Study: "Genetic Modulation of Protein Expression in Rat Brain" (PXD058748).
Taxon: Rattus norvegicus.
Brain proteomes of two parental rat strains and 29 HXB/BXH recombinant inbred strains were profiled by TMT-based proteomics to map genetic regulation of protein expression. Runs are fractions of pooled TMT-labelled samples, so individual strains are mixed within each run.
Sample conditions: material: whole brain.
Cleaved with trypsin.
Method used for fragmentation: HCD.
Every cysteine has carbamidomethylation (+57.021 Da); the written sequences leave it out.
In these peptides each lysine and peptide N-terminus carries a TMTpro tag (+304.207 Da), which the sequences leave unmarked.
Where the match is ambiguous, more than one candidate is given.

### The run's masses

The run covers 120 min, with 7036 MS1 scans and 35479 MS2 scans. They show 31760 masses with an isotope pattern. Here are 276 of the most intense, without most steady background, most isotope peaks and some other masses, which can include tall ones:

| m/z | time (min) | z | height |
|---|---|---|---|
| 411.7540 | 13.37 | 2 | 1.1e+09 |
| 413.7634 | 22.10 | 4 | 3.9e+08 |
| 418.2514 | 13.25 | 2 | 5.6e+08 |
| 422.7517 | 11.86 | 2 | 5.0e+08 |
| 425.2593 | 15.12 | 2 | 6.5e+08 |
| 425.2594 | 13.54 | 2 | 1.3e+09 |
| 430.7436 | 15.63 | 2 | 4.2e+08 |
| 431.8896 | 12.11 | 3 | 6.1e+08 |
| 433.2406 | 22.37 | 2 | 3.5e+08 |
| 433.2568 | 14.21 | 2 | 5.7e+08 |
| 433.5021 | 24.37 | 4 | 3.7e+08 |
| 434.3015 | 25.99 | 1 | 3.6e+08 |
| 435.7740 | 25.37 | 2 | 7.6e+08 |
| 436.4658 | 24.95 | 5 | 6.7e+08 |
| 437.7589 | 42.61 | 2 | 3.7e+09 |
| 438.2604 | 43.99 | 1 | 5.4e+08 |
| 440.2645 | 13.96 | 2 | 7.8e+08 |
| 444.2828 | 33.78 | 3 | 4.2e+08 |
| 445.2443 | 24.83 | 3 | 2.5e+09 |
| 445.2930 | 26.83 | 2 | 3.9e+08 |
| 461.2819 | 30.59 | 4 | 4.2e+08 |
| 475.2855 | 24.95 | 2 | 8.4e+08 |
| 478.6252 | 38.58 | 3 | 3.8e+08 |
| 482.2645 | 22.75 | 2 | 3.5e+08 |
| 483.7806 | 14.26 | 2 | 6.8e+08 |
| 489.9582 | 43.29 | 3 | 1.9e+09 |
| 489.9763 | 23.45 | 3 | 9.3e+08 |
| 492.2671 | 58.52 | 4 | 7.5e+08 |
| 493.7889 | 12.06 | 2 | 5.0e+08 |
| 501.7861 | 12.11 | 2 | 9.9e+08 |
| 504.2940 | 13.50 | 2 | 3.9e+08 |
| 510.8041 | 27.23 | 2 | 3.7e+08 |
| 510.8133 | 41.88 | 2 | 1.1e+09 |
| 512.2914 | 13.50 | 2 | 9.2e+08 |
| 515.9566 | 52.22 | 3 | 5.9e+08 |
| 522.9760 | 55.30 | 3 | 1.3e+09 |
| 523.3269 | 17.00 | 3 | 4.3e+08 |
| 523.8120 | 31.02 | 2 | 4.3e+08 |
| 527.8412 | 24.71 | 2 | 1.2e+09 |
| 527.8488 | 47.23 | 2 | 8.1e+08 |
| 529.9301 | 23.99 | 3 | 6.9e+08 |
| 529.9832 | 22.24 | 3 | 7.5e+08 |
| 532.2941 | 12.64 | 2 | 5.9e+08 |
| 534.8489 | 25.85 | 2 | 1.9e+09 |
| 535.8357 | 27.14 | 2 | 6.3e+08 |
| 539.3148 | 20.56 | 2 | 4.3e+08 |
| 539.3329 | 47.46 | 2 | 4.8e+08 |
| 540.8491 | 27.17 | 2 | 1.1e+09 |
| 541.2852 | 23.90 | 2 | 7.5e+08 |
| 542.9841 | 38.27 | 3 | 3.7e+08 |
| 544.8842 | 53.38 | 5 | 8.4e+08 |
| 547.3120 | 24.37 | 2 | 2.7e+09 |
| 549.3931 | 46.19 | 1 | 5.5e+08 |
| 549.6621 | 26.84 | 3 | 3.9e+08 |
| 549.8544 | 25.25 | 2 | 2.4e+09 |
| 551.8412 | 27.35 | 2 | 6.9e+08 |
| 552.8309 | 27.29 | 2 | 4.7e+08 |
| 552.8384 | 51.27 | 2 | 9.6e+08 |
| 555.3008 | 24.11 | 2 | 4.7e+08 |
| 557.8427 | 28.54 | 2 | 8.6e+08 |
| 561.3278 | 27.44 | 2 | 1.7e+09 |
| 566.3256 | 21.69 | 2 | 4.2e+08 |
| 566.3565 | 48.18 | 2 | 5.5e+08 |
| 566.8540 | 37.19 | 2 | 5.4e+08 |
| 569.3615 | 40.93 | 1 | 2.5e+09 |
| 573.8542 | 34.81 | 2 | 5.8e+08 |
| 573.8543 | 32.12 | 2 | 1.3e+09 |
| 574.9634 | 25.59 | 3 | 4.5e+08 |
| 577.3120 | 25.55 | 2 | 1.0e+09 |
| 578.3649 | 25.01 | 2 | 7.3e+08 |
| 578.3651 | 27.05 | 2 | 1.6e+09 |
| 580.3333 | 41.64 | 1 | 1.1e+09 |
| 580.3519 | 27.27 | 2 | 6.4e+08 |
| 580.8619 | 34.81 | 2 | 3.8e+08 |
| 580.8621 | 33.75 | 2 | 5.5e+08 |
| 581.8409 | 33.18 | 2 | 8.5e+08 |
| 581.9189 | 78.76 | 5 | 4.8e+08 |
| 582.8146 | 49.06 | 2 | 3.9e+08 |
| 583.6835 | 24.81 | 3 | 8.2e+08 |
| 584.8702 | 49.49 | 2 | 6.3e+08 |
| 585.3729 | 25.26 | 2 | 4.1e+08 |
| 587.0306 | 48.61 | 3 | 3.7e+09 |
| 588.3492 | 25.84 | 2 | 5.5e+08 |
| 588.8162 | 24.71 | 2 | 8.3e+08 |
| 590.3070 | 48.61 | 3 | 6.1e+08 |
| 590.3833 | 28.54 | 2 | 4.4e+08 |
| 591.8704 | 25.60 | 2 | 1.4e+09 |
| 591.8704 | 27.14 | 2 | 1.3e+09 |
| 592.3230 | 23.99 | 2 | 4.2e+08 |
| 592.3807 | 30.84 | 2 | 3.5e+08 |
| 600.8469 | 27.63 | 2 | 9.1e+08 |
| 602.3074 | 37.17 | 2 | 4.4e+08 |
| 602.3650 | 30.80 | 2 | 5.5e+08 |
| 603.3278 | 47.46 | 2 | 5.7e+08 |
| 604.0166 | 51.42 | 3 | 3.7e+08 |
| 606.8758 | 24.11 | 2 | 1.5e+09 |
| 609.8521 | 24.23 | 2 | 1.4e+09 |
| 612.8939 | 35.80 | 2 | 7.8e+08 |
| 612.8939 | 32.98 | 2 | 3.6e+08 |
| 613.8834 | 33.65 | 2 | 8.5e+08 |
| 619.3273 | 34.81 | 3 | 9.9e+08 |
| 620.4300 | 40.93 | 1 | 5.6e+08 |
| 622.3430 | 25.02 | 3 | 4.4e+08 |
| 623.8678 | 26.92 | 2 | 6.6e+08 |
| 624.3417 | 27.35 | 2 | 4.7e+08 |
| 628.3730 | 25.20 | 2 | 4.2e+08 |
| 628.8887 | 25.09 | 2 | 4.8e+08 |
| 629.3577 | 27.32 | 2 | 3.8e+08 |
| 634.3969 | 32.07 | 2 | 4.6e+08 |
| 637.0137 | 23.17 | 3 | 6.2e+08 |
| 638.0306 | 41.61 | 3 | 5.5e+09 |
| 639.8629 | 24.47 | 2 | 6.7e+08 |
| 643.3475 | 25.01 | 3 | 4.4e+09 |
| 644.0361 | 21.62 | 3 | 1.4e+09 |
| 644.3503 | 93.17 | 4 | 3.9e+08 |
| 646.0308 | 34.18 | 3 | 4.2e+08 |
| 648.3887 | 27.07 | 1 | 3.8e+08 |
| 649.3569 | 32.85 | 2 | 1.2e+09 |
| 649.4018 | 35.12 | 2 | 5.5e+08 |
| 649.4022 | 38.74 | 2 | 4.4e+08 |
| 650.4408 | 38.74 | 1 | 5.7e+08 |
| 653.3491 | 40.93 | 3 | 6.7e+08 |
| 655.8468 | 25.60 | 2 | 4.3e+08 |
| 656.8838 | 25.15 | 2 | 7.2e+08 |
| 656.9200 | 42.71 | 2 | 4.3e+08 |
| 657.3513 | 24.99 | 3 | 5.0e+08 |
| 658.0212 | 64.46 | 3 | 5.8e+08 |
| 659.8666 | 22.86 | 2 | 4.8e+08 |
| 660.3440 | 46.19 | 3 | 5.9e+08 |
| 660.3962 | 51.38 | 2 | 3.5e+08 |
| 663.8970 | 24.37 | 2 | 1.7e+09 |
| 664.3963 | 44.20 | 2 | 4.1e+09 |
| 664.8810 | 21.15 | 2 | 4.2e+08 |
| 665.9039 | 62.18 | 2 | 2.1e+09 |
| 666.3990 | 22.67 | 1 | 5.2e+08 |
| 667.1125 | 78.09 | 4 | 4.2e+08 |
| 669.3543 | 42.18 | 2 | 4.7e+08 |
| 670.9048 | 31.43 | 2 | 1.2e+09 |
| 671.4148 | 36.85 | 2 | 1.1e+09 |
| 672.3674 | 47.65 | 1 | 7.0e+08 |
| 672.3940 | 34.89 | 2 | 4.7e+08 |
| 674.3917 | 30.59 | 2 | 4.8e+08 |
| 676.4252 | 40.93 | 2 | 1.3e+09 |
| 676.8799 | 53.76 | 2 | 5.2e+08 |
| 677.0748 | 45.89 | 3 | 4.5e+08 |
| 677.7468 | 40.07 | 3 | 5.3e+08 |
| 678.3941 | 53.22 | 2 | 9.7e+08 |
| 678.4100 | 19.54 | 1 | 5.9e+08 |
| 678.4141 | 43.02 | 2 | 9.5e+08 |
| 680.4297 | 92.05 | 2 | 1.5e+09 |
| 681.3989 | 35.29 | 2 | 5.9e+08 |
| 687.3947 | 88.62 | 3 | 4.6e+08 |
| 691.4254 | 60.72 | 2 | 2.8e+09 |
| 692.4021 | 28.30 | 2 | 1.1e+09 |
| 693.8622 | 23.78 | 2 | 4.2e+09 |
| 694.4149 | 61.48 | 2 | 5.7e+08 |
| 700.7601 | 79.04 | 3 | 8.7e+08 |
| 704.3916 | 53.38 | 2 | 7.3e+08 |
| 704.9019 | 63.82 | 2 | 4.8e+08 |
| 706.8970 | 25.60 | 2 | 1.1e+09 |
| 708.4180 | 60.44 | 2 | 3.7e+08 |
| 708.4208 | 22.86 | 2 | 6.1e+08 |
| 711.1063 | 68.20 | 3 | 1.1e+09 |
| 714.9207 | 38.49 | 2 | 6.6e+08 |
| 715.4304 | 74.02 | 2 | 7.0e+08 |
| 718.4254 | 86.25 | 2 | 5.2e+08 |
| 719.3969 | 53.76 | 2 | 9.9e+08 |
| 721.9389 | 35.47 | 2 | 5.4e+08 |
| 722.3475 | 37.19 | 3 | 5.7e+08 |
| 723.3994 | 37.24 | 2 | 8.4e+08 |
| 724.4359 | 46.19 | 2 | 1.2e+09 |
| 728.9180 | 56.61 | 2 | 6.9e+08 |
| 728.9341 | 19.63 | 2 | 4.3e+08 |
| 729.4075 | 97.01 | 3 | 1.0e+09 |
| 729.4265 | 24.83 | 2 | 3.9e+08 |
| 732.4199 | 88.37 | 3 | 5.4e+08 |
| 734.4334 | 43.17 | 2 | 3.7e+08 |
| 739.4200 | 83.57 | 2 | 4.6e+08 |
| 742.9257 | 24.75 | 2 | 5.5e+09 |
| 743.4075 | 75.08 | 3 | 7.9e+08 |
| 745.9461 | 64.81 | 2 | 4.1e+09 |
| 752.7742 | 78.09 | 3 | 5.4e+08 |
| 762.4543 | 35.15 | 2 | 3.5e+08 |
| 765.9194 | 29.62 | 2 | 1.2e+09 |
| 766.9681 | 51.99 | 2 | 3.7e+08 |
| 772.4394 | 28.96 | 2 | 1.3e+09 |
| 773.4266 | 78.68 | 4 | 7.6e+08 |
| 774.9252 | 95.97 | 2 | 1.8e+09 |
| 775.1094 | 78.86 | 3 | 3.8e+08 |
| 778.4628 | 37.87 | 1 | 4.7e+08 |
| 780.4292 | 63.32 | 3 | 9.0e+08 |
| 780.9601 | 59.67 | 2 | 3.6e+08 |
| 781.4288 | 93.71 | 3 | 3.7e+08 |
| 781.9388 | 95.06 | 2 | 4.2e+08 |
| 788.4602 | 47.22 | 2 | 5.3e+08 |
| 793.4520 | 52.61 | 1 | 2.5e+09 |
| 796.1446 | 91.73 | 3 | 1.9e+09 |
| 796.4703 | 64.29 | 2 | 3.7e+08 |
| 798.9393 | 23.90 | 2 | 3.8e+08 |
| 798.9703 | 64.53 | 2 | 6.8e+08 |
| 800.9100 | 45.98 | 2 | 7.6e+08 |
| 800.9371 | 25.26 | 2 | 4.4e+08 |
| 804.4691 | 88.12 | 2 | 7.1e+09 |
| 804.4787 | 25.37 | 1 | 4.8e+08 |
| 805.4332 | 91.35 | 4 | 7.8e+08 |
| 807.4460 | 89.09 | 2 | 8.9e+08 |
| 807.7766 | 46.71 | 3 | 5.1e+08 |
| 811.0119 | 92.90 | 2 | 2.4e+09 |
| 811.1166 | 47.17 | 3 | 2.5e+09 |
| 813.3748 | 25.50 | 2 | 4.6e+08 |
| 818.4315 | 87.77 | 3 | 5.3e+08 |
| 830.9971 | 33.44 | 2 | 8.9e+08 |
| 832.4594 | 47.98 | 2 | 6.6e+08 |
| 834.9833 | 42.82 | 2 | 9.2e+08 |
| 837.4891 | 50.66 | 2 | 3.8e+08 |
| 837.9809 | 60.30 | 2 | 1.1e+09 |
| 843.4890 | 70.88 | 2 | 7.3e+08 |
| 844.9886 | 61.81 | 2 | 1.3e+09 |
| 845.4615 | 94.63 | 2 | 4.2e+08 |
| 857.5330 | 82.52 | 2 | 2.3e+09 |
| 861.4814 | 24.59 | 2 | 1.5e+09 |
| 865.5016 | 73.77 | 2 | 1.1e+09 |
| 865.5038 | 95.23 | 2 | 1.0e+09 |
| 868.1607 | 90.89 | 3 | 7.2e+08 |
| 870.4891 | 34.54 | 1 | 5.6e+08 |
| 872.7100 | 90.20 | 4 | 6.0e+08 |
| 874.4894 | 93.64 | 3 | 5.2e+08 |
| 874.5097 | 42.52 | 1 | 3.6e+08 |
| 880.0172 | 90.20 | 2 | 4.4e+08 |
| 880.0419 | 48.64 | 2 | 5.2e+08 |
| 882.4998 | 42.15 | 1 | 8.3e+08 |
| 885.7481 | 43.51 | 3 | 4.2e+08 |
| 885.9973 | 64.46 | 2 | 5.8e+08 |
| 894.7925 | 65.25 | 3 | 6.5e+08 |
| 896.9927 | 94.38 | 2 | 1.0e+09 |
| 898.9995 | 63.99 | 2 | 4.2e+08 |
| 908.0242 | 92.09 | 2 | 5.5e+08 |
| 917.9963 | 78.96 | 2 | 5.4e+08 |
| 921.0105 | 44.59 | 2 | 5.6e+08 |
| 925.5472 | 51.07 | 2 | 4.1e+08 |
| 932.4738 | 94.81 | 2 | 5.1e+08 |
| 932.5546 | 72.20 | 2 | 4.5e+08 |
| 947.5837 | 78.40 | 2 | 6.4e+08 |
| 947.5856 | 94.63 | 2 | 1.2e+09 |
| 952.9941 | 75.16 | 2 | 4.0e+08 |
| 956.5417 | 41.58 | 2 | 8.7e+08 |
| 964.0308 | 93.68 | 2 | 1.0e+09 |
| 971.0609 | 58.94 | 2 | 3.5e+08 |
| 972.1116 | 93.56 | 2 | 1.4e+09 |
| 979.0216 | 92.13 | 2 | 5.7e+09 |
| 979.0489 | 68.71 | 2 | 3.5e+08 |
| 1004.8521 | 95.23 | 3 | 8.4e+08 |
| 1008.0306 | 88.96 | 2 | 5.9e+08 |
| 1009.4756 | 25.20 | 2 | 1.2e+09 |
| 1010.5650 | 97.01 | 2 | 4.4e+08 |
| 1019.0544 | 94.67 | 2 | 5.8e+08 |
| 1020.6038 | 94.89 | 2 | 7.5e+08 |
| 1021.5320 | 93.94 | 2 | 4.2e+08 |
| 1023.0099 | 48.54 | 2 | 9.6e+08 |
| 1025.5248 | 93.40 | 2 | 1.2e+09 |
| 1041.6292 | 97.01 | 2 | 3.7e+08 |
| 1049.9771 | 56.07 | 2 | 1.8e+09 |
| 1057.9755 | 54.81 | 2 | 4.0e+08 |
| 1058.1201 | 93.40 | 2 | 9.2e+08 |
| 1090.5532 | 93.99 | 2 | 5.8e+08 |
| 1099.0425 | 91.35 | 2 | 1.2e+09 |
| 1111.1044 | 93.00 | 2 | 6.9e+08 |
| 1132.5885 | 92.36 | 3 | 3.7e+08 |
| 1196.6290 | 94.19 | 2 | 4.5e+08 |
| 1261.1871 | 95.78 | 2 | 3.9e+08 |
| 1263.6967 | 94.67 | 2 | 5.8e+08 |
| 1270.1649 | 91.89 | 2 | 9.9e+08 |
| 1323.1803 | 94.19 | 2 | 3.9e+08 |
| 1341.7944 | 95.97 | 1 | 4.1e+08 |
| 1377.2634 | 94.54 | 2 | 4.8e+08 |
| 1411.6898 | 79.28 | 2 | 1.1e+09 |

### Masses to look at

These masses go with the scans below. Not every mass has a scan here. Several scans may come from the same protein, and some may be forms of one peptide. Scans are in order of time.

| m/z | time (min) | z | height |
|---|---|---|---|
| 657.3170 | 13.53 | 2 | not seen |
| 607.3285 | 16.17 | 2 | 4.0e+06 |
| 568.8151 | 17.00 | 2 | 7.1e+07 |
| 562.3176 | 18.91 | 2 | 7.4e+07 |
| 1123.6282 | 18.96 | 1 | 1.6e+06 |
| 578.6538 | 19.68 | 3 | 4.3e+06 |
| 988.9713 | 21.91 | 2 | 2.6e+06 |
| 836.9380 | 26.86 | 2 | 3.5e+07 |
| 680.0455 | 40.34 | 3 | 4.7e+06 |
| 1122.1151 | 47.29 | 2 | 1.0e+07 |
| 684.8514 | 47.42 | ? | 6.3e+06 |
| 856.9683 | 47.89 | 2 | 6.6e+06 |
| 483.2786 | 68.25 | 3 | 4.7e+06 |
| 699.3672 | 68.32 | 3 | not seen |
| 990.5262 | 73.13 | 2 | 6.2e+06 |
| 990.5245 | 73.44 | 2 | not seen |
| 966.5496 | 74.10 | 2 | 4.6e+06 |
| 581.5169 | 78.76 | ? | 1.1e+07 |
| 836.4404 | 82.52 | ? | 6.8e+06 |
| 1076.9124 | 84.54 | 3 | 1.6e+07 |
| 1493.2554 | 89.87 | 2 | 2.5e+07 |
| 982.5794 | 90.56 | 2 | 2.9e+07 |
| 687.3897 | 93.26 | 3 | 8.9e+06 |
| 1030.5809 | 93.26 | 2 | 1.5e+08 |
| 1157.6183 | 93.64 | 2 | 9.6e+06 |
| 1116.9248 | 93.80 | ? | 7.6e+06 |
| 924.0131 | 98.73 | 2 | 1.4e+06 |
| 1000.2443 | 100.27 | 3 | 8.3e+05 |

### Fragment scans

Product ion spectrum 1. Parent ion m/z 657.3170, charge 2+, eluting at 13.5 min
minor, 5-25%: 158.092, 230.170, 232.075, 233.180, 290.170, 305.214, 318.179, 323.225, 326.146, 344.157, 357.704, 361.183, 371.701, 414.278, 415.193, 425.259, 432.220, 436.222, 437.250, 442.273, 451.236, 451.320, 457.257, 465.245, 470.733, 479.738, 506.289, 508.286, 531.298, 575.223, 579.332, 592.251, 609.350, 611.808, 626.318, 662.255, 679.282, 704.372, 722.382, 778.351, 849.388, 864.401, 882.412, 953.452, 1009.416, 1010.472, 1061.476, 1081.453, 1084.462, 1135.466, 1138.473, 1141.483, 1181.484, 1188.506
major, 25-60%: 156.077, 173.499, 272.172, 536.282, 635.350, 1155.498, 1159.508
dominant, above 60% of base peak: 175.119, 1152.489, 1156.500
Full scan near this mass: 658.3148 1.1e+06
Fragment assignments: 175.12: y1; 361.18: y3; 432.22: y4; 592.25: y5; 679.28: y6; 778.35: y7; 849.39: y8; 465.25: b1; 536.28: b2; 635.35: b3; 722.38: b4; 882.41: b5; 953.45: b6; 1010.47: b7; 158.09: y1-NH3; 344.16: y3-NH3; 415.19: y4-NH3; 575.22: y5-NH3; 662.26: y6-NH3; 704.37: b4-H2O; 864.40: b5-H2O; 437.25: a1; 508.29: a2; 305.21: tag ion
Rank 1: CAVSCAGER (99%)
Protein: Tubulin-specific chaperone E (Tbce, Q5FVQ9)

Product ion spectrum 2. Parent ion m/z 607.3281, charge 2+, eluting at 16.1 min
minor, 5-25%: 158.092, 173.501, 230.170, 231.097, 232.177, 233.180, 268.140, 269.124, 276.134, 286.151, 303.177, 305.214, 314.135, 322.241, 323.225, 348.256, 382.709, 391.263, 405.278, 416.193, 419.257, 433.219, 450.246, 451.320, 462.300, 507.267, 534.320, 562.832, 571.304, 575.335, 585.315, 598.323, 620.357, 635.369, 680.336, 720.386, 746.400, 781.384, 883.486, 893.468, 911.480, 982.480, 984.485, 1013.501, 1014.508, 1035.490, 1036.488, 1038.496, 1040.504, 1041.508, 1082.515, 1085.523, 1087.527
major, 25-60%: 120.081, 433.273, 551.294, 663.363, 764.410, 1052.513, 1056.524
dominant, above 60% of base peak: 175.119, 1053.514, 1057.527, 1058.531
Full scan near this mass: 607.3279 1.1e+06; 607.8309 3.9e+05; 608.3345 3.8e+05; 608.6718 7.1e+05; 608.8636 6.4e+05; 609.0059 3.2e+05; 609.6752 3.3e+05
Fragment assignments: 175.12: y1; 303.18: y2; 450.25: y3; 551.29: y4; 680.34: y5; 781.38: y6; 433.27: b1; 534.32: b2; 663.36: b3; 764.41: b4; 911.48: b5; 158.09: y1-NH3; 286.15: y2-NH3; 433.22: y3-NH3; 746.40: b4-H2O; 893.47: b5-H2O; 405.28: a1; 635.37: a3; 883.49: a5; 598.32: parent-H2O(2+); 120.08: imm F; 305.21: tag ion
Rank 1: QTETFQR (99%)
Protein: Kallikrein i (Klk6, A0A1R3UDT9)

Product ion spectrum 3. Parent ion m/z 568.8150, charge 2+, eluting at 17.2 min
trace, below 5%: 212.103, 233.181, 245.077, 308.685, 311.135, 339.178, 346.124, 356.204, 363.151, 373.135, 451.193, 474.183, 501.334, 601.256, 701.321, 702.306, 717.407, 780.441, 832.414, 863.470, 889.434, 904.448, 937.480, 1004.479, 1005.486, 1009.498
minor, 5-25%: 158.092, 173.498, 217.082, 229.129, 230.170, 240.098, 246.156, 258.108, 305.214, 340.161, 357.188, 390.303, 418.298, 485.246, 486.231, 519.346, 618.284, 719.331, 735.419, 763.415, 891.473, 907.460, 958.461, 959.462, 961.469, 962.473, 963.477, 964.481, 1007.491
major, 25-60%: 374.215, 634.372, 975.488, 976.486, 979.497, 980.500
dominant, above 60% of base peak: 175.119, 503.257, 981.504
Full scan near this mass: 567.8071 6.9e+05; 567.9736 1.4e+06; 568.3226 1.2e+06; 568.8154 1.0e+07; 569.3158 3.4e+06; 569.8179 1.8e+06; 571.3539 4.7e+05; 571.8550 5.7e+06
Fragment assignments: 175.12: y1; 246.16: y2; 374.22: y3; 503.26: y4; 618.28: y5; 719.33: y6; 418.30: b1; 519.35: b2; 634.37: b3; 763.42: b4; 891.47: b5; 158.09: y1-NH3; 229.13: y2-NH3; 356.20: y3-H2O; 357.19: y3-NH3; 485.25: y4-H2O; 486.23: y4-NH3; 601.26: y5-NH3; 701.32: y6-H2O; 702.31: y6-NH3; 501.33: b2-H2O; 390.30: a1; 735.42: a4; 217.08: internal-TD; 240.10: internal-EQ-H2O; 245.08: internal-DE; 258.11: internal-EQ; 346.12: internal-TDE; 373.14: internal-DEQ; 474.18: internal-TDEQ; 305.21: tag ion
Rank 1: LTDEQAR (99%)
Protein: Disks large homolog 1 (Dlg1, Q62696)

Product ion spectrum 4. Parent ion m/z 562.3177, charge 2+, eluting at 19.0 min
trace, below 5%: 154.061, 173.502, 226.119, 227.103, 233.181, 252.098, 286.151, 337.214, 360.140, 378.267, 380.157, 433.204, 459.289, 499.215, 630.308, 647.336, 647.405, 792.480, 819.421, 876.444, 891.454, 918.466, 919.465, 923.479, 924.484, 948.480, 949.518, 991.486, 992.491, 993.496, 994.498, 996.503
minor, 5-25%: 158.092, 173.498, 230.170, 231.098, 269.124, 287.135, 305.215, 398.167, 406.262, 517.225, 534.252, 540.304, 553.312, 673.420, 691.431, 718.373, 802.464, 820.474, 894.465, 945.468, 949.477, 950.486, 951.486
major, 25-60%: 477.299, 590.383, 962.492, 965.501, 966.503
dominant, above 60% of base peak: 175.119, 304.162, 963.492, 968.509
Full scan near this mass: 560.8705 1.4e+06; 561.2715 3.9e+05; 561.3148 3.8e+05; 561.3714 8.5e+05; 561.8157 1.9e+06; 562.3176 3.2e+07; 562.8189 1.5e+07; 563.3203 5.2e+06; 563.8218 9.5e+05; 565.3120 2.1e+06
Fragment assignments: 175.12: y1; 304.16: y2; 433.20: y3; 534.25: y4; 647.34: y5; 718.37: y6; 406.26: b1; 477.30: b2; 590.38: b3; 691.43: b4; 820.47: b5; 949.52: b6; 158.09: y1-NH3; 286.15: y2-H2O; 287.14: y2-NH3; 517.23: y4-NH3; 630.31: y5-NH3; 459.29: b2-H2O; 673.42: b4-H2O; 802.46: b5-H2O; 378.27: a1; 792.48: a5; 553.31: parent-H2O(2+); 231.10: internal-TE; 360.14: internal-TEE; 305.22: tag ion
Rank 1: TALTEER (99%)
Protein: BAR/IMD domain-containing adapter protein 2 (Baiap2, Q6GMN2)

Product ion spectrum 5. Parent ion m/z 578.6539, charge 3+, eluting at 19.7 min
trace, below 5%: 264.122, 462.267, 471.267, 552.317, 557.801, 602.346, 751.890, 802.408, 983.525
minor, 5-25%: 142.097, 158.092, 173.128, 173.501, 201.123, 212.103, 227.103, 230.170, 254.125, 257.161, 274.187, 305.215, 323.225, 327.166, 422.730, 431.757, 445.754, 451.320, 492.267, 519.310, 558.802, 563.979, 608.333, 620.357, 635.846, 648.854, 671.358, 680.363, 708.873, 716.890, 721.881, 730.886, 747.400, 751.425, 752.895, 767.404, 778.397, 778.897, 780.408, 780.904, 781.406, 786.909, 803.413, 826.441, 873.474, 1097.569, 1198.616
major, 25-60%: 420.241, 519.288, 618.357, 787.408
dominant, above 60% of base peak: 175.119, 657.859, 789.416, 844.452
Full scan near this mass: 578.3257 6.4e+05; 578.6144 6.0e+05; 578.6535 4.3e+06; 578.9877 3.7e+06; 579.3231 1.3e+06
Fragment assignments: 175.12: y1; 274.19: y2; 462.27: y4; 519.29: y5; 618.36: y6; 747.40: y7; 844.45: y8; 422.73: y8(2+); 557.80: y10(2+); 657.86: y12(2+); 420.24: b1; 519.31: b2; 620.36: b3; 445.75: b5(2+); 558.80: b7(2+); 608.33: b8(2+); 680.36: b10(2+); 730.89: b11(2+); 158.09: y1-NH3; 257.16: y2-NH3; 826.44: y8-H2O; 983.53: y9-NH3; 492.27: y9-NH3(2+); 1097.57: y10-NH3; 648.85: y12-H2O(2+); 602.35: b3-H2O; 873.47: b5-NH3; 671.36: b10-H2O(2+); 721.88: b11-H2O(2+); 173.13: internal-VT-CO; 201.12: internal-VT; 227.10: internal-PE; 471.27: internal-VTNR; 305.22: tag ion
Rank 1: DVTNRPEVGSTVR (99%)
Protein: Chaperone Ric-8B (Ric8b, Q80ZG0)

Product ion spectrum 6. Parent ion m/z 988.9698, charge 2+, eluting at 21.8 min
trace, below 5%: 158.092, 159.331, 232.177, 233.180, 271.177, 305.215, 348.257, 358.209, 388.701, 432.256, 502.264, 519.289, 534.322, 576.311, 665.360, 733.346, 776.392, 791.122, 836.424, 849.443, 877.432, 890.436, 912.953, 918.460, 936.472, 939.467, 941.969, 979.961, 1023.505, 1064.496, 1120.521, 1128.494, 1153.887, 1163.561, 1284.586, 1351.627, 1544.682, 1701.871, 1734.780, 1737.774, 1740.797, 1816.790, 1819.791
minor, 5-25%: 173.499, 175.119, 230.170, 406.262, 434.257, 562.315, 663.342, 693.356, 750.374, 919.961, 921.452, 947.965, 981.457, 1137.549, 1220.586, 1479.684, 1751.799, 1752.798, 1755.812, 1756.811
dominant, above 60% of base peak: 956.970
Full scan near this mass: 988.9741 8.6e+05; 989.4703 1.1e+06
Fragment assignments: 175.12: y1; 432.26: y4; 519.29: y5; 576.31: y6; 663.34: y7; 750.37: y8; 849.44: y9; 936.47: y10; 1023.51: y11; 1137.55: y12; 1284.59: y13; 434.26: b1; 562.32: b2; 693.36: b3; 1128.49: b7; 158.09: y1-NH3; 271.18: y2-NH3; 358.21: y3-NH3; 502.26: y5-NH3; 733.35: y8-NH3; 918.46: y10-H2O; 1120.52: y12-NH3; 1220.59: y13-CH4SO; 1351.63: y14-CH4SO; 1479.68: y15-CH4SO; 776.39: b4-CH4SO; 890.44: b5-CH4SO; 1064.50: b7-CH4SO; 1163.56: b8-CH4SO; 406.26: a1; 534.32: a2; 665.36: a3; 956.97: parent-CH4SO(2+); 979.96: parent-H2O(2+); 305.22: tag ion
Rank 1: EQMM(+15.99)NSSVSSGSGSLR (99%)
Protein: a variant or close relative of Disks large homolog 1 (Dlg1, Q62696)

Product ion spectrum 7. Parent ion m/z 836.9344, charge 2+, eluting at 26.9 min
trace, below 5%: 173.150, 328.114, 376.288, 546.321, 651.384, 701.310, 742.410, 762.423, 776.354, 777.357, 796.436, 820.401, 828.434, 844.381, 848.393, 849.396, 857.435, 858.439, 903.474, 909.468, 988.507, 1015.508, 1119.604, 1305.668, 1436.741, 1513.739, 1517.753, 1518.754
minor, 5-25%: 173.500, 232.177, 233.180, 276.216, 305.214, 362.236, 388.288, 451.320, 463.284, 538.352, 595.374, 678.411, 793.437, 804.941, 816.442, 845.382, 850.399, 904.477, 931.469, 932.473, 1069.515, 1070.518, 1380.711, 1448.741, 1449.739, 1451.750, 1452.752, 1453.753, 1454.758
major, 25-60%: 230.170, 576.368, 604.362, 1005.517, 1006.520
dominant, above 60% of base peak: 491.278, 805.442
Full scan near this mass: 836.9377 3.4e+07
Fragment assignments: 451.32: y1; 538.35: y2; 595.37: y3; 742.41: y4; 857.44: y5; 1069.52: y7; 362.24: b1; 491.28: b2; 604.36: b3; 816.44: b5; 931.47: b6; 678.41: y4-CH4SO; 793.44: y5-CH4SO; 1005.52: y7-CH4SO; 463.28: a2; 576.37: a3; 903.47: a6; 804.94: parent-CH4SO(2+); 328.11: internal-PDD; 305.21: tag ion
Rank 1: GEIPDDM(+15.99)GSK (90%)
Protein: Disks large homolog 1 (Dlg1, Q62696)

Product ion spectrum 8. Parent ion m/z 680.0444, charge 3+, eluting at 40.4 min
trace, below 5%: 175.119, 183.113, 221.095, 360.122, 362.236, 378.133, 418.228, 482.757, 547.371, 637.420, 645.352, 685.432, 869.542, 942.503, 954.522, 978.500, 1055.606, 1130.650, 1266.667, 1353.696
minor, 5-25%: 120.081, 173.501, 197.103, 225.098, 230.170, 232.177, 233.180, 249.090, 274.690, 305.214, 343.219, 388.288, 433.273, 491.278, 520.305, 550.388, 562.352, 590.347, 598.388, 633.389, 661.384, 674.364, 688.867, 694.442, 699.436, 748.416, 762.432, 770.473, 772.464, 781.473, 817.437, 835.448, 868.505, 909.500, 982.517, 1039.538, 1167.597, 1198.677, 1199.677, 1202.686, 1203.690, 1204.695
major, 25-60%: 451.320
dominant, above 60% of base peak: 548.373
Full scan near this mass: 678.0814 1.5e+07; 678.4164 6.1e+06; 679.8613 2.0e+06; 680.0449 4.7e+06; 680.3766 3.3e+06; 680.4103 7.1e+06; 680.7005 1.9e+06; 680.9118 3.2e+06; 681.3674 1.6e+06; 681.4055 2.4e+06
Fragment assignments: 451.32: y1; 548.37: y2; 274.69: y2(2+); 685.43: y3; 343.22: y3(2+); 772.46: y4; 1203.69: y8; 433.27: b1; 520.31: b2; 633.39: b3; 748.42: b4; 835.45: b5; 982.52: b6; 1039.54: b7; 1167.60: b8; 1266.67: b9; 1353.70: b10; 817.44: b5-H2O; 954.52: a6; 674.36: parent-NH3(3+); 197.10: internal-SH-CO; 225.10: internal-SH; 120.08: imm F; 305.21: tag ion; 1204.70: y8 iso1
Rank 1: QSIDSFGQVSHPK (99%)
Protein: Spermatogenesis associated, serine-rich 2 (Spats2, A0A8I6ANK6)

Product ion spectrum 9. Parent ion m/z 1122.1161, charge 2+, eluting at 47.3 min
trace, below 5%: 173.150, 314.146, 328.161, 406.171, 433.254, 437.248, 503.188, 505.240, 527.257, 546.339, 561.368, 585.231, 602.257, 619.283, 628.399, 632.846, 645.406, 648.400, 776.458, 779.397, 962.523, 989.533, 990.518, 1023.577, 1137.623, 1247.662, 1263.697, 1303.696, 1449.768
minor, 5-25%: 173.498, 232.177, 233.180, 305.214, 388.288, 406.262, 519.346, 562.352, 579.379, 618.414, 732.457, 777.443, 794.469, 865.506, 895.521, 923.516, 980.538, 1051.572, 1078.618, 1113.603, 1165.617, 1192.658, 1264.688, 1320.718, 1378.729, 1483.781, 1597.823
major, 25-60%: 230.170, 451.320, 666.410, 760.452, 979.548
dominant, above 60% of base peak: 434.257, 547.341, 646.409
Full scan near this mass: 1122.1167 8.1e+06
Fragment assignments: 451.32: y1; 579.38: y2; 666.41: y3; 794.47: y4; 865.51: y5; 979.55: y6; 1078.62: y7; 1192.66: y8; 1263.70: y9; 1320.72: y10; 1483.78: y11; 1597.82: y12; 434.26: b1; 547.34: b2; 646.41: b3; 760.45: b4; 923.52: b5; 980.54: b6; 1051.57: b7; 1165.62: b8; 1264.69: b9; 1378.73: b10; 1449.77: b11; 561.37: y2-H2O; 562.35: y2-NH3; 648.40: y3-H2O; 776.46: y4-H2O; 777.44: y4-NH3; 1303.70: y10-NH3; 628.40: b3-H2O; 962.52: b6-H2O; 1247.66: b9-NH3; 406.26: a1; 519.35: a2; 618.41: a3; 732.46: a4; 895.52: a5; 1023.58: a7; 1137.62: a8; 1113.60: parent-NH3(2+); 314.15: internal-NAQ; 328.16: internal-NVN; 406.17: internal-NYGA; 305.21: tag ion
Rank 1: ELVNYGANVNAQSQK (99%)
Protein: Ankyrin 1 (Ank1, A0A8I5ZJ94)

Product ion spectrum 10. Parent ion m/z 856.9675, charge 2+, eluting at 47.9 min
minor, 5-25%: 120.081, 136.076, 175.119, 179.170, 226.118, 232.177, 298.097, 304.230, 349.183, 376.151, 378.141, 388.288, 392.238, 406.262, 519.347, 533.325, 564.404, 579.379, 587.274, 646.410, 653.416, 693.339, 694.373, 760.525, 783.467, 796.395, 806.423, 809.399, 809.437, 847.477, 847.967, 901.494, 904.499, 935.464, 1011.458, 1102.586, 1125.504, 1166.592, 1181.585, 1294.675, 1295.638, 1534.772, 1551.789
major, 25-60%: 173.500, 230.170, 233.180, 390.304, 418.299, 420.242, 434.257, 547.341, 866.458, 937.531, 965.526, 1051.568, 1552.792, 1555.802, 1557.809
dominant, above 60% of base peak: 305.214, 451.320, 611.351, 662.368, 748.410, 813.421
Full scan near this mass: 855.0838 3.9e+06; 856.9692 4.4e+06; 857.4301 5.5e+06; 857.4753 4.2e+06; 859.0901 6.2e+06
Fragment assignments: 451.32: y1; 611.35: y2; 748.41: y3; 847.48: y4; 904.50: y5; 1051.57: y6; 1166.59: y7; 1295.64: y8; 418.30: b1; 547.34: b2; 662.37: b3; 809.44: b4; 866.46: b5; 965.53: b6; 1102.59: b7; 390.30: a1; 519.35: a2; 937.53: a6; 847.97: parent-H2O(2+); 298.10: internal-HC; 120.08: imm F; 305.21: tag ion
Rank 1: IEDFGVHCK (99%)
Protein: COP9 signalosome complex subunit 5 (Cops5, F7EUU4)

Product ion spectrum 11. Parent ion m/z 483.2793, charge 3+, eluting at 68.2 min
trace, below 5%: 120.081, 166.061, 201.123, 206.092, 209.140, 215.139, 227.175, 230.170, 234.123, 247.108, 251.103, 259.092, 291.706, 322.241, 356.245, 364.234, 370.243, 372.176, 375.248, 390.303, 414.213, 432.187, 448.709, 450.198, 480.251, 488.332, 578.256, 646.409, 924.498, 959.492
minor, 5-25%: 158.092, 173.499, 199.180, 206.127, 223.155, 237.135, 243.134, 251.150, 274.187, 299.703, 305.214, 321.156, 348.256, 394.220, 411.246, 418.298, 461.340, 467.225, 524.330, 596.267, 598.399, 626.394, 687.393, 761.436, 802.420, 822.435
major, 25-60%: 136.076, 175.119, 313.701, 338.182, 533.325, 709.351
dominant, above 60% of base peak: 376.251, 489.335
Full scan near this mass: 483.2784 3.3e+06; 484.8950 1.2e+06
Fragment assignments: 175.12: y1; 338.18: y2; 467.23: y3; 596.27: y4; 709.35: y5; 822.44: y6; 959.49: y7; 480.25: y7(2+); 376.25: b1; 489.34: b2; 626.39: b3; 313.70: b3(2+); 370.24: b4(2+); 158.09: y1-NH3; 321.16: y2-NH3; 450.20: y3-NH3; 578.26: y4-H2O; 348.26: a1; 461.34: a2; 598.40: a3; 199.18: internal-LL-CO; 215.14: internal-LE-CO; 223.16: internal-LH-CO; 227.18: internal-LL; 243.13: internal-LE; 251.15: internal-LH; 259.09: internal-EE; 364.23: internal-LHL; 372.18: internal-LEE; 136.08: imm Y; 305.21: tag ion
Rank 1: ALHLLEEYR (99%)
Protein: Disks large homolog 1 (Dlg1, Q62696)

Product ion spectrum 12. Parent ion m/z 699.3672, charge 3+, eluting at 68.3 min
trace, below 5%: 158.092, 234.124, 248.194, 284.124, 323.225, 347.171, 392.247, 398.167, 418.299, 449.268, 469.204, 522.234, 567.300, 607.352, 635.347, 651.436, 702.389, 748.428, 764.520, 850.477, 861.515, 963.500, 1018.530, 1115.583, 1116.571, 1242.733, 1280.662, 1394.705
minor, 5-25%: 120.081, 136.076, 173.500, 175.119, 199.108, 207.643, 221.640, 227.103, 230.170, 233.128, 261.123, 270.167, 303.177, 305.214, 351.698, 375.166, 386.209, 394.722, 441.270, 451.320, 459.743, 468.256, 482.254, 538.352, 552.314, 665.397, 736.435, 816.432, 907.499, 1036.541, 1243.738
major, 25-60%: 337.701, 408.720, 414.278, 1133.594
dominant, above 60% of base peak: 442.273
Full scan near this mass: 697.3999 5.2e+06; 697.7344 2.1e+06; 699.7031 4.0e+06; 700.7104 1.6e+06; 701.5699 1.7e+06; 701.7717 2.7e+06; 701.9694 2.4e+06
Fragment assignments: 175.12: y1; 552.31: y4; 665.40: y5; 736.44: y6; 850.48: y7; 907.50: y8; 1036.54: y9; 1133.59: y10; 567.30: y10(2+); 1280.66: y11; 1394.71: y12; 442.27: b1; 221.64: b1(2+); 270.17: b2(2+); 702.39: b3; 351.70: b3(2+); 816.43: b4; 408.72: b4(2+); 963.50: b5; 482.25: b5(2+); 158.09: y1-NH3; 1018.53: y9-H2O; 1115.58: y10-H2O; 1116.57: y10-NH3; 414.28: a1; 199.11: internal-PE-CO; 227.10: internal-PE; 233.13: internal-PY-CO; 261.12: internal-PY; 284.12: internal-PEG; 375.17: internal-PYN; 398.17: internal-PEGN; 469.20: internal-PEGNA; 522.23: internal-PYNF; 120.08: imm F; 136.08: imm Y; 305.21: tag ion
Rank 1: HPYNFPEGNALTYIR (99%)
Protein: Polypeptide N-acetylgalactosaminyltransferase (Galnt16, F1LQN1)

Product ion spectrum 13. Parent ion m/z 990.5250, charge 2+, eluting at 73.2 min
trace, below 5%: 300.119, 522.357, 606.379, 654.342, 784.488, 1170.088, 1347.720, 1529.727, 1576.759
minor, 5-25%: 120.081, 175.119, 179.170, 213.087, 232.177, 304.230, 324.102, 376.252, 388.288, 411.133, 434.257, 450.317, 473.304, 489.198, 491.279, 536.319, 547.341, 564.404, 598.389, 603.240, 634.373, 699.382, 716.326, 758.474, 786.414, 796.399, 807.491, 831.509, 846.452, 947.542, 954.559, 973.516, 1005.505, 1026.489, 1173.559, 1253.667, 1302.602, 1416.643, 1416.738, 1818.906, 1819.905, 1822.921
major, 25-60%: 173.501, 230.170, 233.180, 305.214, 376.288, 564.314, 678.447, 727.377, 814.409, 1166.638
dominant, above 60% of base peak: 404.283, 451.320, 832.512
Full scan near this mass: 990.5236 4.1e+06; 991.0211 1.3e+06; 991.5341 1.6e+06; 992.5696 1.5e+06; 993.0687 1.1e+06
Fragment assignments: 451.32: y1; 564.40: y2; 678.45: y3; 807.49: y4; 954.56: y5; 1166.64: y7; 1253.67: y8; 1416.74: y9; 1576.76: y10; 404.28: b1; 564.31: b2; 727.38: b3; 814.41: b4; 1026.49: b6; 1173.56: b7; 1302.60: b8; 1416.64: b9; 1529.73: b10; 796.40: b4-H2O; 376.29: a1; 536.32: a2; 699.38: a3; 786.41: a4; 213.09: internal-PD; 300.12: internal-SPD; 324.10: internal-CY; 411.13: internal-CYS; 489.20: internal-PDFE; 603.24: internal-PDFEN; 716.33: internal-PDFENL; 120.08: imm F; 305.21: tag ion
Rank 1: VCYSPDFENLK (99%)
Protein: Glutathione S-transferase Mu 4 (Gstm4, Q5BK56)

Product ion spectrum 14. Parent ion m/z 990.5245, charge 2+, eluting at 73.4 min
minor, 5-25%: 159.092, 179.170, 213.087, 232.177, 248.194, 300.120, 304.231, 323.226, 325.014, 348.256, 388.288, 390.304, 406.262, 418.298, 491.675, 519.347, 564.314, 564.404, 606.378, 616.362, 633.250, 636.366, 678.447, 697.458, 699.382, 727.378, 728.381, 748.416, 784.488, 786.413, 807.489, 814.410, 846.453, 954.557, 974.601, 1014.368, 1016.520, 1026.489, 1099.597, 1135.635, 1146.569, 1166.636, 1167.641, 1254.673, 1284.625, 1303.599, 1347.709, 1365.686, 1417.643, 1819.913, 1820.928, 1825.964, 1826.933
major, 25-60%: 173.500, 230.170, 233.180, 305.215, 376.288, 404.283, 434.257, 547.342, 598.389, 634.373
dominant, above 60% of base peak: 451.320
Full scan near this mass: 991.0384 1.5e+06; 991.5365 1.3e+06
The same precursor as scan 13 and at about the same time. Shared peaks include that scan's b4, b6, y1, y2, y3, y4, y5 and y7.
Fragment assignments: 451.32: y1; 564.40: y2; 678.45: y3; 807.49: y4; 954.56: y5; 1166.64: y7; 404.28: b1; 564.31: b2; 727.38: b3; 814.41: b4; 1026.49: b6; 376.29: a1; 699.38: a3; 786.41: a4; 300.12: internal-SPD; 305.22: tag ion
Rank 1: VCYSPDFENLK (99%)
Protein: Glutathione S-transferase Mu 4 (Gstm4, Q5BK56)

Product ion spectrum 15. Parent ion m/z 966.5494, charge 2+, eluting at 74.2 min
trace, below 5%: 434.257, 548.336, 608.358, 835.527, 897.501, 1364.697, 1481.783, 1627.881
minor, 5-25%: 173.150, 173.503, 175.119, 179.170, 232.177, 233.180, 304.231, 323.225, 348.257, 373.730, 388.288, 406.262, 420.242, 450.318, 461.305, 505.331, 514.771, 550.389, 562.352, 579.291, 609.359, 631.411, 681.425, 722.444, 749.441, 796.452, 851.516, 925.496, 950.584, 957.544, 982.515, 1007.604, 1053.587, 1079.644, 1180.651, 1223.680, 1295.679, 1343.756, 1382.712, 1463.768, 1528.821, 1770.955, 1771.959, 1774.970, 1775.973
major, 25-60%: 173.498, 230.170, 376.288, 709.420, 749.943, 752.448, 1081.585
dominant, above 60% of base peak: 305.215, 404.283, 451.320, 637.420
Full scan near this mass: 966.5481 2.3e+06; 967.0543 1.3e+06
Fragment assignments: 451.32: y1; 550.39: y2; 637.42: y3; 752.45: y4; 851.52: y5; 950.58: y6; 1007.60: y7; 1223.68: y9; 1528.82: y12; 404.28: b1; 505.33: b2; 562.35: b3; 709.42: b4; 796.45: b5; 925.50: b6; 982.52: b7; 1081.59: b8; 1180.65: b9; 1295.68: b10; 1382.71: b11; 1481.78: b12; 1364.70: b11-H2O; 1463.77: b12-H2O; 376.29: a1; 681.43: a4; 897.50: a6; 1053.59: a8; 957.54: parent-H2O(2+); 305.22: tag ion
Rank 1: VTGFSEGVVDSVK (99%)
Protein: Transmembrane and coiled-coil domain family 1 (Tmcc1, D3ZH14)

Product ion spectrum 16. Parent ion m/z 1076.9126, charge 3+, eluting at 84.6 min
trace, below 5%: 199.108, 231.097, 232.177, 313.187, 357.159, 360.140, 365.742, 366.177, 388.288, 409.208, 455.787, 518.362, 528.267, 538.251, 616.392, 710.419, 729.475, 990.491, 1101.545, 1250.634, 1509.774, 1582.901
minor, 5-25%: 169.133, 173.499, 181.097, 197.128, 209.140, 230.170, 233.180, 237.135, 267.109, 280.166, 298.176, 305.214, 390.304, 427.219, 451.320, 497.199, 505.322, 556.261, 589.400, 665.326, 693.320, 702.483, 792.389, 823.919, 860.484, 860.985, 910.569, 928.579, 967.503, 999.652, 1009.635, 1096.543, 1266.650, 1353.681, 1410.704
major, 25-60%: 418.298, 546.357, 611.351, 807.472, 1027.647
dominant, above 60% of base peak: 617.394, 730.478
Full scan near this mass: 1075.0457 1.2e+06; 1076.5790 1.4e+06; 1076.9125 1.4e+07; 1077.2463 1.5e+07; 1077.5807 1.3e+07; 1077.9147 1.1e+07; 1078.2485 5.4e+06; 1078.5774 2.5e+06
Fragment assignments: 451.32: y1; 611.35: y2; 710.42: y3; 807.47: y4; 967.50: y5; 1096.54: y6; 1266.65: y8; 1353.68: y9; 1410.70: y10; 1509.77: y11; 823.92: y12(2+); 1101.55: y17(2+); 418.30: b1; 546.36: b2; 617.39: b3; 730.48: b4; 928.58: b6; 1027.65: b7; 1582.90: b12; 860.48: b13(2+); 910.57: b6-H2O; 1009.64: b7-H2O; 390.30: a1; 518.36: a2; 589.40: a3; 702.48: a4; 999.65: a7; 169.13: internal-VP-CO; 181.10: internal-PT-H2O; 197.13: internal-VP; 199.11: internal-PT; 209.14: internal-HV-CO; 231.10: internal-TE; 237.14: internal-HV; 267.11: internal-EH; 280.17: internal-PTV-H2O; 298.18: internal-PTV; 313.19: internal-QAL; 357.16: internal-CPV; 360.14: internal-TEE; 366.18: internal-EHV; 427.22: internal-PVTE; 497.20: internal-TEEH; 556.26: internal-PVTEE; 693.32: internal-PVTEEH; 305.21: tag ion; 860.99: b13(2+) iso1
Rank 1: IQALPTVPVTEEHVGSGLECPVCK (99%)
Protein: RING-type E3 ubiquitin transferase (Rnf126, A0ABZ3NNE8)

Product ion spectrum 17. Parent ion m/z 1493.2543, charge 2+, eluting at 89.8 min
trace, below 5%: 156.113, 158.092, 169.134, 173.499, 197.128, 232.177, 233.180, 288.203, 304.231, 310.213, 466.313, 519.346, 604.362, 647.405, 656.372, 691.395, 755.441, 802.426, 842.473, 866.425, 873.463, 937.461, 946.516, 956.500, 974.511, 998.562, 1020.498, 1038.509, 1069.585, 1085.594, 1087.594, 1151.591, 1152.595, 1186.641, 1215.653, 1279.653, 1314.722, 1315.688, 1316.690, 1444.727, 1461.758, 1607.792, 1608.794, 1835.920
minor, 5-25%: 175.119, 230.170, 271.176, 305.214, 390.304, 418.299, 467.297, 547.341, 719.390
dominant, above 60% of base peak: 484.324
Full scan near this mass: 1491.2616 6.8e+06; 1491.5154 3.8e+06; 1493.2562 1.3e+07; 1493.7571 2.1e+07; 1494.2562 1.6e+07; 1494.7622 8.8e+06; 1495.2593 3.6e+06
Fragment assignments: 175.12: y1; 288.20: y2; 484.32: y4; 656.37: y6; 755.44: y7; 842.47: y8; 998.56: y10; 1085.59: y11; 1186.64: y12; 1315.69: y13; 1444.73: y14; 1607.79: y15; 974.51: y18(2+); 418.30: b1; 547.34: b2; 604.36: b3; 719.39: b4; 866.43: b5; 937.46: b6; 1038.51: b7; 1151.59: b8; 1279.65: b9; 158.09: y1-NH3; 271.18: y2-NH3; 466.31: y4-H2O; 467.30: y4-NH3; 802.43: b5-CH4SO; 873.46: b6-CH4SO; 1020.50: b7-H2O; 1087.59: b8-CH4SO; 1215.65: b9-CH4SO; 1314.72: b10-CH4SO; 390.30: a1; 519.35: a2; 691.40: a4; 169.13: internal-PV-CO; 197.13: internal-PV; 310.21: internal-PVL; 305.21: tag ion; 1152.60: b8 iso1; 1316.69: y13 iso1; 1608.79: y15 iso1
Rank 1: LEGDM(+15.99)ATIQVYEETSGVSVGDPVLR (99%)
Protein: V-type proton ATPase catalytic subunit A (Atp6v1a, A0A1W2Q641)

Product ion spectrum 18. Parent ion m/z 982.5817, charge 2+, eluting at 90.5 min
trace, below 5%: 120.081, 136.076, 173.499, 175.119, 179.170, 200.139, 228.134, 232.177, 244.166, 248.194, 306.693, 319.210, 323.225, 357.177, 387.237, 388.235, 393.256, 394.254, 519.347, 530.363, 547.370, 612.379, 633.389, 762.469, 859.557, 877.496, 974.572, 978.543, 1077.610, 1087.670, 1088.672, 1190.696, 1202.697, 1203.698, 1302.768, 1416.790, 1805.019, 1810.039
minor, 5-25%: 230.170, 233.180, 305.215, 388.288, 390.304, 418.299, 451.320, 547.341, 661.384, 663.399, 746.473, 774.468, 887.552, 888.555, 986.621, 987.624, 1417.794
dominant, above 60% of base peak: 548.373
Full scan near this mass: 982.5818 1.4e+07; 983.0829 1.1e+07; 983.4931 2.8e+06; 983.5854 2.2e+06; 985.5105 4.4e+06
Fragment assignments: 451.32: y1; 548.37: y2; 663.40: y3; 762.47: y4; 877.50: y5; 978.54: y6; 1077.61: y7; 1190.70: y8; 418.30: b1; 547.34: b2; 661.38: b3; 774.47: b4; 887.55: b5; 986.62: b6; 1087.67: b7; 1202.70: b8; 1416.79: b10; 530.36: y2-H2O; 390.30: a1; 519.35: a2; 633.39: a3; 746.47: a4; 859.56: a5; 200.14: internal-NI-CO; 228.13: internal-NI; 357.18: internal-ENI; 305.22: tag ion; 888.56: b5 iso1; 987.62: b6 iso1
Rank 1: LENIIVTDVDPK (99%)
Protein: Vacuolar protein sorting 13 homolog C (Vps13c, A0A8I5ZMR7)

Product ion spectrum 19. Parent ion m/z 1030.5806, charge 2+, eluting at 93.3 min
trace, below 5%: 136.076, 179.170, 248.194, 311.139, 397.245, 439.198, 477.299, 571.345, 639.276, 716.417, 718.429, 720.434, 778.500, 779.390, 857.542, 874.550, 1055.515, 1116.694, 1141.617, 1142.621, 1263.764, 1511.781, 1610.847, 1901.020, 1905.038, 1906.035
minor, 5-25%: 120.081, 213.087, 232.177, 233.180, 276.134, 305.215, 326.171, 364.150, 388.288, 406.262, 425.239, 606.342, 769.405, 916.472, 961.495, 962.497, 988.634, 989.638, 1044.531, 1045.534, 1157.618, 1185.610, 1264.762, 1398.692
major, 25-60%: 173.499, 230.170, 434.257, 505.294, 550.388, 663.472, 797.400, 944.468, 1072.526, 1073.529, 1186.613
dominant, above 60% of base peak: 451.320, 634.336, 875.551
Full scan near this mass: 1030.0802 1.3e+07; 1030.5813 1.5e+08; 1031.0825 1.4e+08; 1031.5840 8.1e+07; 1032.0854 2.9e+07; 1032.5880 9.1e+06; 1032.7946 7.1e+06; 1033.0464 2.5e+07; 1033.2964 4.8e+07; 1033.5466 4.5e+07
Fragment assignments: 451.32: y1; 550.39: y2; 663.47: y3; 778.50: y4; 875.55: y5; 988.63: y6; 1116.69: y7; 1263.76: y8; 434.26: b1; 505.29: b2; 634.34: b3; 797.40: b4; 944.47: b5; 1072.53: b6; 1185.61: b7; 857.54: y5-H2O; 779.39: b4-H2O; 406.26: a1; 477.30: a2; 606.34: a3; 769.41: a4; 916.47: a5; 1044.53: a6; 1157.62: a7; 213.09: internal-PD; 276.13: internal-FQ; 311.14: internal-YF; 326.17: internal-LPD; 364.15: internal-AEY; 425.24: internal-PDLV; 439.20: internal-YFQ; 120.08: imm F; 136.08: imm Y; 305.22: tag ion; 1045.53: a6 iso1; 1073.53: b6 iso1; 1186.61: b7 iso1; 1264.76: y8 iso1
Rank 1: EAEYFQLPDLVK (99%)
Protein: Potassium channel tetramerization domain containing 16 (Kctd16, A0ABK0M5I7)

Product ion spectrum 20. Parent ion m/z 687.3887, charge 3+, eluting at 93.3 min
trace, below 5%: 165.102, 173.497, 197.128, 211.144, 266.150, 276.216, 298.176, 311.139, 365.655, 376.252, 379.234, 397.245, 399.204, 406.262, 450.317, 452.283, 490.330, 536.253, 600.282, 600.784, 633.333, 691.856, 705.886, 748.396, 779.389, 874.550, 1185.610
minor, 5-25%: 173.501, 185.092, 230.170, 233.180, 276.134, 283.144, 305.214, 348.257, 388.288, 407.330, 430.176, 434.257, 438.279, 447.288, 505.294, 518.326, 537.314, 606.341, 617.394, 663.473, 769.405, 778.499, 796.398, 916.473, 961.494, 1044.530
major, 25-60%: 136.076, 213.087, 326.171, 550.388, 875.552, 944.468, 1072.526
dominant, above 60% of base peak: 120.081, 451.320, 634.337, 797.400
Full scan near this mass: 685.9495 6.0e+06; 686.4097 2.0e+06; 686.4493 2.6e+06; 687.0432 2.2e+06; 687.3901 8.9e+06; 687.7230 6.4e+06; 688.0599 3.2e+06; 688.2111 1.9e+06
Same neutral mass as scan 19, in a different charge state and at about the same time. Recurring here: that scan's b5, b6, b7, y1, y2, y3, y4 and y5.
Fragment assignments: 451.32: y1; 550.39: y2; 663.47: y3; 778.50: y4; 875.55: y5; 438.28: y5(2+); 434.26: b1; 505.29: b2; 634.34: b3; 797.40: b4; 944.47: b5; 1072.53: b6; 1185.61: b7; 779.39: b4-H2O; 406.26: a1; 606.34: a3; 769.41: a4; 916.47: a5; 1044.53: a6; 185.09: internal-PD-CO; 211.14: internal-LP; 213.09: internal-PD; 276.13: internal-FQ; 283.14: internal-YF-CO; 311.14: internal-YF; 326.17: internal-LPD; 120.08: imm F; 136.08: imm Y; 305.21: tag ion
Rank 1: EAEYFQLPDLVK (99%)
Protein: Potassium channel tetramerization domain containing 16 (Kctd16, A0ABK0M5I7)

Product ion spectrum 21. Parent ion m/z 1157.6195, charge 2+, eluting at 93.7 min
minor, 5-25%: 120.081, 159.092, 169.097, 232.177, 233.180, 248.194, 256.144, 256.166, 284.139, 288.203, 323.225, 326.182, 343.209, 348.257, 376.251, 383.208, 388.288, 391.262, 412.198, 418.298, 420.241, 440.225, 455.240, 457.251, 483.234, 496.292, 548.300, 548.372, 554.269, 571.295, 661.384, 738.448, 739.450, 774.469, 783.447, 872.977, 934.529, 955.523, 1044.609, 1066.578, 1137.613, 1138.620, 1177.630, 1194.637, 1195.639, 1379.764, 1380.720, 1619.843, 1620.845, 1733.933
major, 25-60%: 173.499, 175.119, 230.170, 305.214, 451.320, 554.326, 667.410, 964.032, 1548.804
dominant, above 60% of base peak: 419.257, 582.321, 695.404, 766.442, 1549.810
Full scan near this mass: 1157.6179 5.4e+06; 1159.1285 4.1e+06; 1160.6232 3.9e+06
Fragment assignments: 175.12: y1; 343.21: y3; 457.25: y4; 571.30: y5; 783.45: y7; 1066.58: y9; 1137.61: y10; 1194.64: y11; 1380.72: y12; 1548.80: y14; 1619.84: y15; 419.26: b1; 582.32: b2; 695.40: b3; 766.44: b4; 934.53: b6; 1177.63: b8; 326.18: y3-NH3; 440.23: y4-NH3; 554.27: y5-NH3; 391.26: a1; 554.33: a2; 667.41: a3; 738.45: a4; 169.10: internal-AP; 256.14: internal-PW-CO; 284.14: internal-PW; 383.21: internal-PWV; 412.20: internal-PAWG; 483.23: internal-PAWGA; 496.29: internal-PWVI; 159.09: imm W; 305.21: tag ion; 1195.64: y11 iso1
Rank 1: NYLAPAWGAPWVINNPAR (99%)
Protein: BTB/POZ domain-containing protein 17 (Btbd17, A6HKJ0)

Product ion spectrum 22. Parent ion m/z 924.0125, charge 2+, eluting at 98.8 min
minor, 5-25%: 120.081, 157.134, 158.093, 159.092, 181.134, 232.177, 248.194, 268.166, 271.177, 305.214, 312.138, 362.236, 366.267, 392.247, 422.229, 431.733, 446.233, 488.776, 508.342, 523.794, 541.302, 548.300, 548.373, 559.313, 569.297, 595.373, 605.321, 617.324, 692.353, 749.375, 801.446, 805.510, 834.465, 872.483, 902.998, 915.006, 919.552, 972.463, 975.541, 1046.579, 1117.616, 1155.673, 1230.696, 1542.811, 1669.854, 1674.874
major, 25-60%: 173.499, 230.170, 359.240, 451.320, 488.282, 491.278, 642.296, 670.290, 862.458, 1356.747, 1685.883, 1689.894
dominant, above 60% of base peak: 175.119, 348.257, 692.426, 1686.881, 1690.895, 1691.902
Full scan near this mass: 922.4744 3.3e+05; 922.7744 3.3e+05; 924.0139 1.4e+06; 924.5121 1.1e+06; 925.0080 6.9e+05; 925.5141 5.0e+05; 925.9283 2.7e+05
Fragment assignments: 175.12: y1; 359.24: y3; 488.28: y4; 617.32: y5; 801.45: y7; 872.48: y8; 1155.67: y11; 1356.75: y14; 362.24: b1; 491.28: b2; 548.30: b3; 605.32: b4; 692.35: b5; 749.38: b6; 862.46: b7; 975.54: b8; 1046.58: b9; 1117.62: b10; 1230.70: b11; 158.09: y1-NH3; 271.18: y2-NH3; 834.47: a7; 915.01: parent-H2O(2+); 305.21: tag ion
Rank 1: GEGGSGLLAAIEEAIR (99%)
Protein: Ryanodine receptor 1 (Ryr1, F1LMY4)

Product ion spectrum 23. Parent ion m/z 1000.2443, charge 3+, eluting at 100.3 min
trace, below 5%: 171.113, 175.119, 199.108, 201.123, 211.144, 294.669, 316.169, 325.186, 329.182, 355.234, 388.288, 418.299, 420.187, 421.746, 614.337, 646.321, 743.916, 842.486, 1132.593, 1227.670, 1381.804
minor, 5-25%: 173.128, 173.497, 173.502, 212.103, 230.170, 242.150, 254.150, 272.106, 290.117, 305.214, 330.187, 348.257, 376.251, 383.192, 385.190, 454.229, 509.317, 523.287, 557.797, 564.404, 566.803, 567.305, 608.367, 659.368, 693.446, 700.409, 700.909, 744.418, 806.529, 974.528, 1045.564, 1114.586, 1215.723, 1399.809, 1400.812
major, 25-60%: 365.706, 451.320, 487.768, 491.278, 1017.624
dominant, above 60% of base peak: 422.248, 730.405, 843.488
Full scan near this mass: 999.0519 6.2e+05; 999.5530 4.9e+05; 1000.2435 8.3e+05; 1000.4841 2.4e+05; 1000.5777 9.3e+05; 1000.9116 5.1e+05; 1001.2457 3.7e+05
Fragment assignments: 451.32: y1; 564.40: y2; 693.45: y3; 806.53: y4; 1017.62: y6; 509.32: y6(2+); 1215.72: y8; 608.37: y8(2+); 1399.81: y10; 700.41: y10(2+); 376.25: b1; 491.28: b2; 659.37: b4; 730.41: b5; 843.49: b6; 974.53: b7; 1045.56: b8; 1132.59: b9; 1381.80: y10-H2O; 1114.59: b9-H2O; 1227.67: b10-H2O; 348.26: a1; 171.11: internal-PT-CO; 173.13: internal-SL-CO; 199.11: internal-PT; 201.12: internal-SL; 211.14: internal-LP; 212.10: internal-PN; 242.15: internal-LQ; 272.11: internal-MAS-H2O; 290.12: internal-MAS; 316.17: internal-ALM; 325.19: internal-PNL; 329.18: internal-SLQ; 355.23: internal-LQL; 383.19: internal-PSPT; 454.23: internal-PNLE; 523.29: internal-PTPNL; 305.21: tag ion; 700.91: y10(2+) iso1; 1400.81: y10 iso1
Rank 1: ADPAALMASLQLLPSPTPNLEIK (99%)
Protein: Retinal dehydrogenase 2 (Aldh1a2, Q63639)

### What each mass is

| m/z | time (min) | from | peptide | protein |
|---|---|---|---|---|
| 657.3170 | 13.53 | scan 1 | CAVSCAGER | Tbce |
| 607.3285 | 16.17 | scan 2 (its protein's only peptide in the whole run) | QTETFQR | Klk6 (rests on one peptide) |
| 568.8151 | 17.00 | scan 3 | LTDEQAR | Dlg1 |
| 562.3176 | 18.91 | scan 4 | TALTEER | Baiap2 |
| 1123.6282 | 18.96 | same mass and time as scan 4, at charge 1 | TALTEER | Baiap2 |
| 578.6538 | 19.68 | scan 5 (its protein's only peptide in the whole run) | DVTNRPEVGSTVR | Ric8b (rests on one peptide) |
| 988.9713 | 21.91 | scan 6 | EQMM(+15.99)NSSVSSGSGSLR | a variant or close relative of Dlg1 |
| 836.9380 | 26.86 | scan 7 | GEIPDDM(+15.99)GSK | Dlg1 |
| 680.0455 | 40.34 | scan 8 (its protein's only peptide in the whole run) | QSIDSFGQVSHPK | Spats2 (rests on one peptide) |
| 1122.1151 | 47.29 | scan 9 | ELVNYGANVNAQSQK | Ank1 |
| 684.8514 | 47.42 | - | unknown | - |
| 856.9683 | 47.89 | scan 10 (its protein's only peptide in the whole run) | IEDFGVHCK | Cops5 (rests on one peptide) |
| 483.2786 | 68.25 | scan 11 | ALHLLEEYR | Dlg1 |
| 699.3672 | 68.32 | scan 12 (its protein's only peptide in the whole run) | HPYNFPEGNALTYIR | Galnt16 (rests on one peptide) |
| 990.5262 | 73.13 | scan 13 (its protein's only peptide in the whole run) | VCYSPDFENLK | Gstm4 (rests on one peptide) |
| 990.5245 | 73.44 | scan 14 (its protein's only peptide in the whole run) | VCYSPDFENLK | Gstm4 (rests on one peptide) |
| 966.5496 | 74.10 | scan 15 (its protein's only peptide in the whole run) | VTGFSEGVVDSVK | Tmcc1 (rests on one peptide) |
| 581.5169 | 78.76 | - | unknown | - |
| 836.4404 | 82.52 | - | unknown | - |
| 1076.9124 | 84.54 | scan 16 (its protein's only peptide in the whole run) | IQALPTVPVTEEHVGSGLECPVCK | Rnf126 (rests on one peptide) |
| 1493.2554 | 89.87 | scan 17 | LEGDM(+15.99)ATIQVYEETSGVSVGDPVLR | Atp6v1a |
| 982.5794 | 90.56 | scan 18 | LENIIVTDVDPK | Vps13c |
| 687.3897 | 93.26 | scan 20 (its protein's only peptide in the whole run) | EAEYFQLPDLVK | Kctd16 (rests on one peptide) |
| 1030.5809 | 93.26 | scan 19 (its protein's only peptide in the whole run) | EAEYFQLPDLVK | Kctd16 (rests on one peptide) |
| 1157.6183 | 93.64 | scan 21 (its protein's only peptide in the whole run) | NYLAPAWGAPWVINNPAR | Btbd17 (rests on one peptide) |
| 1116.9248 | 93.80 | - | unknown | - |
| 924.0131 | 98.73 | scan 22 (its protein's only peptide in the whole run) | GEGGSGLLAAIEEAIR | Ryr1 (rests on one peptide) |
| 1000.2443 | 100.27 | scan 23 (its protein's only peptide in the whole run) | ADPAALMASLQLLPSPTPNLEIK | Aldh1a2 (rests on one peptide) |

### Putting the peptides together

- Scans 3, 6, 7 and 11: 4 peptides of Disks large homolog 1 (Dlg1, Q62696) or of its close relatives.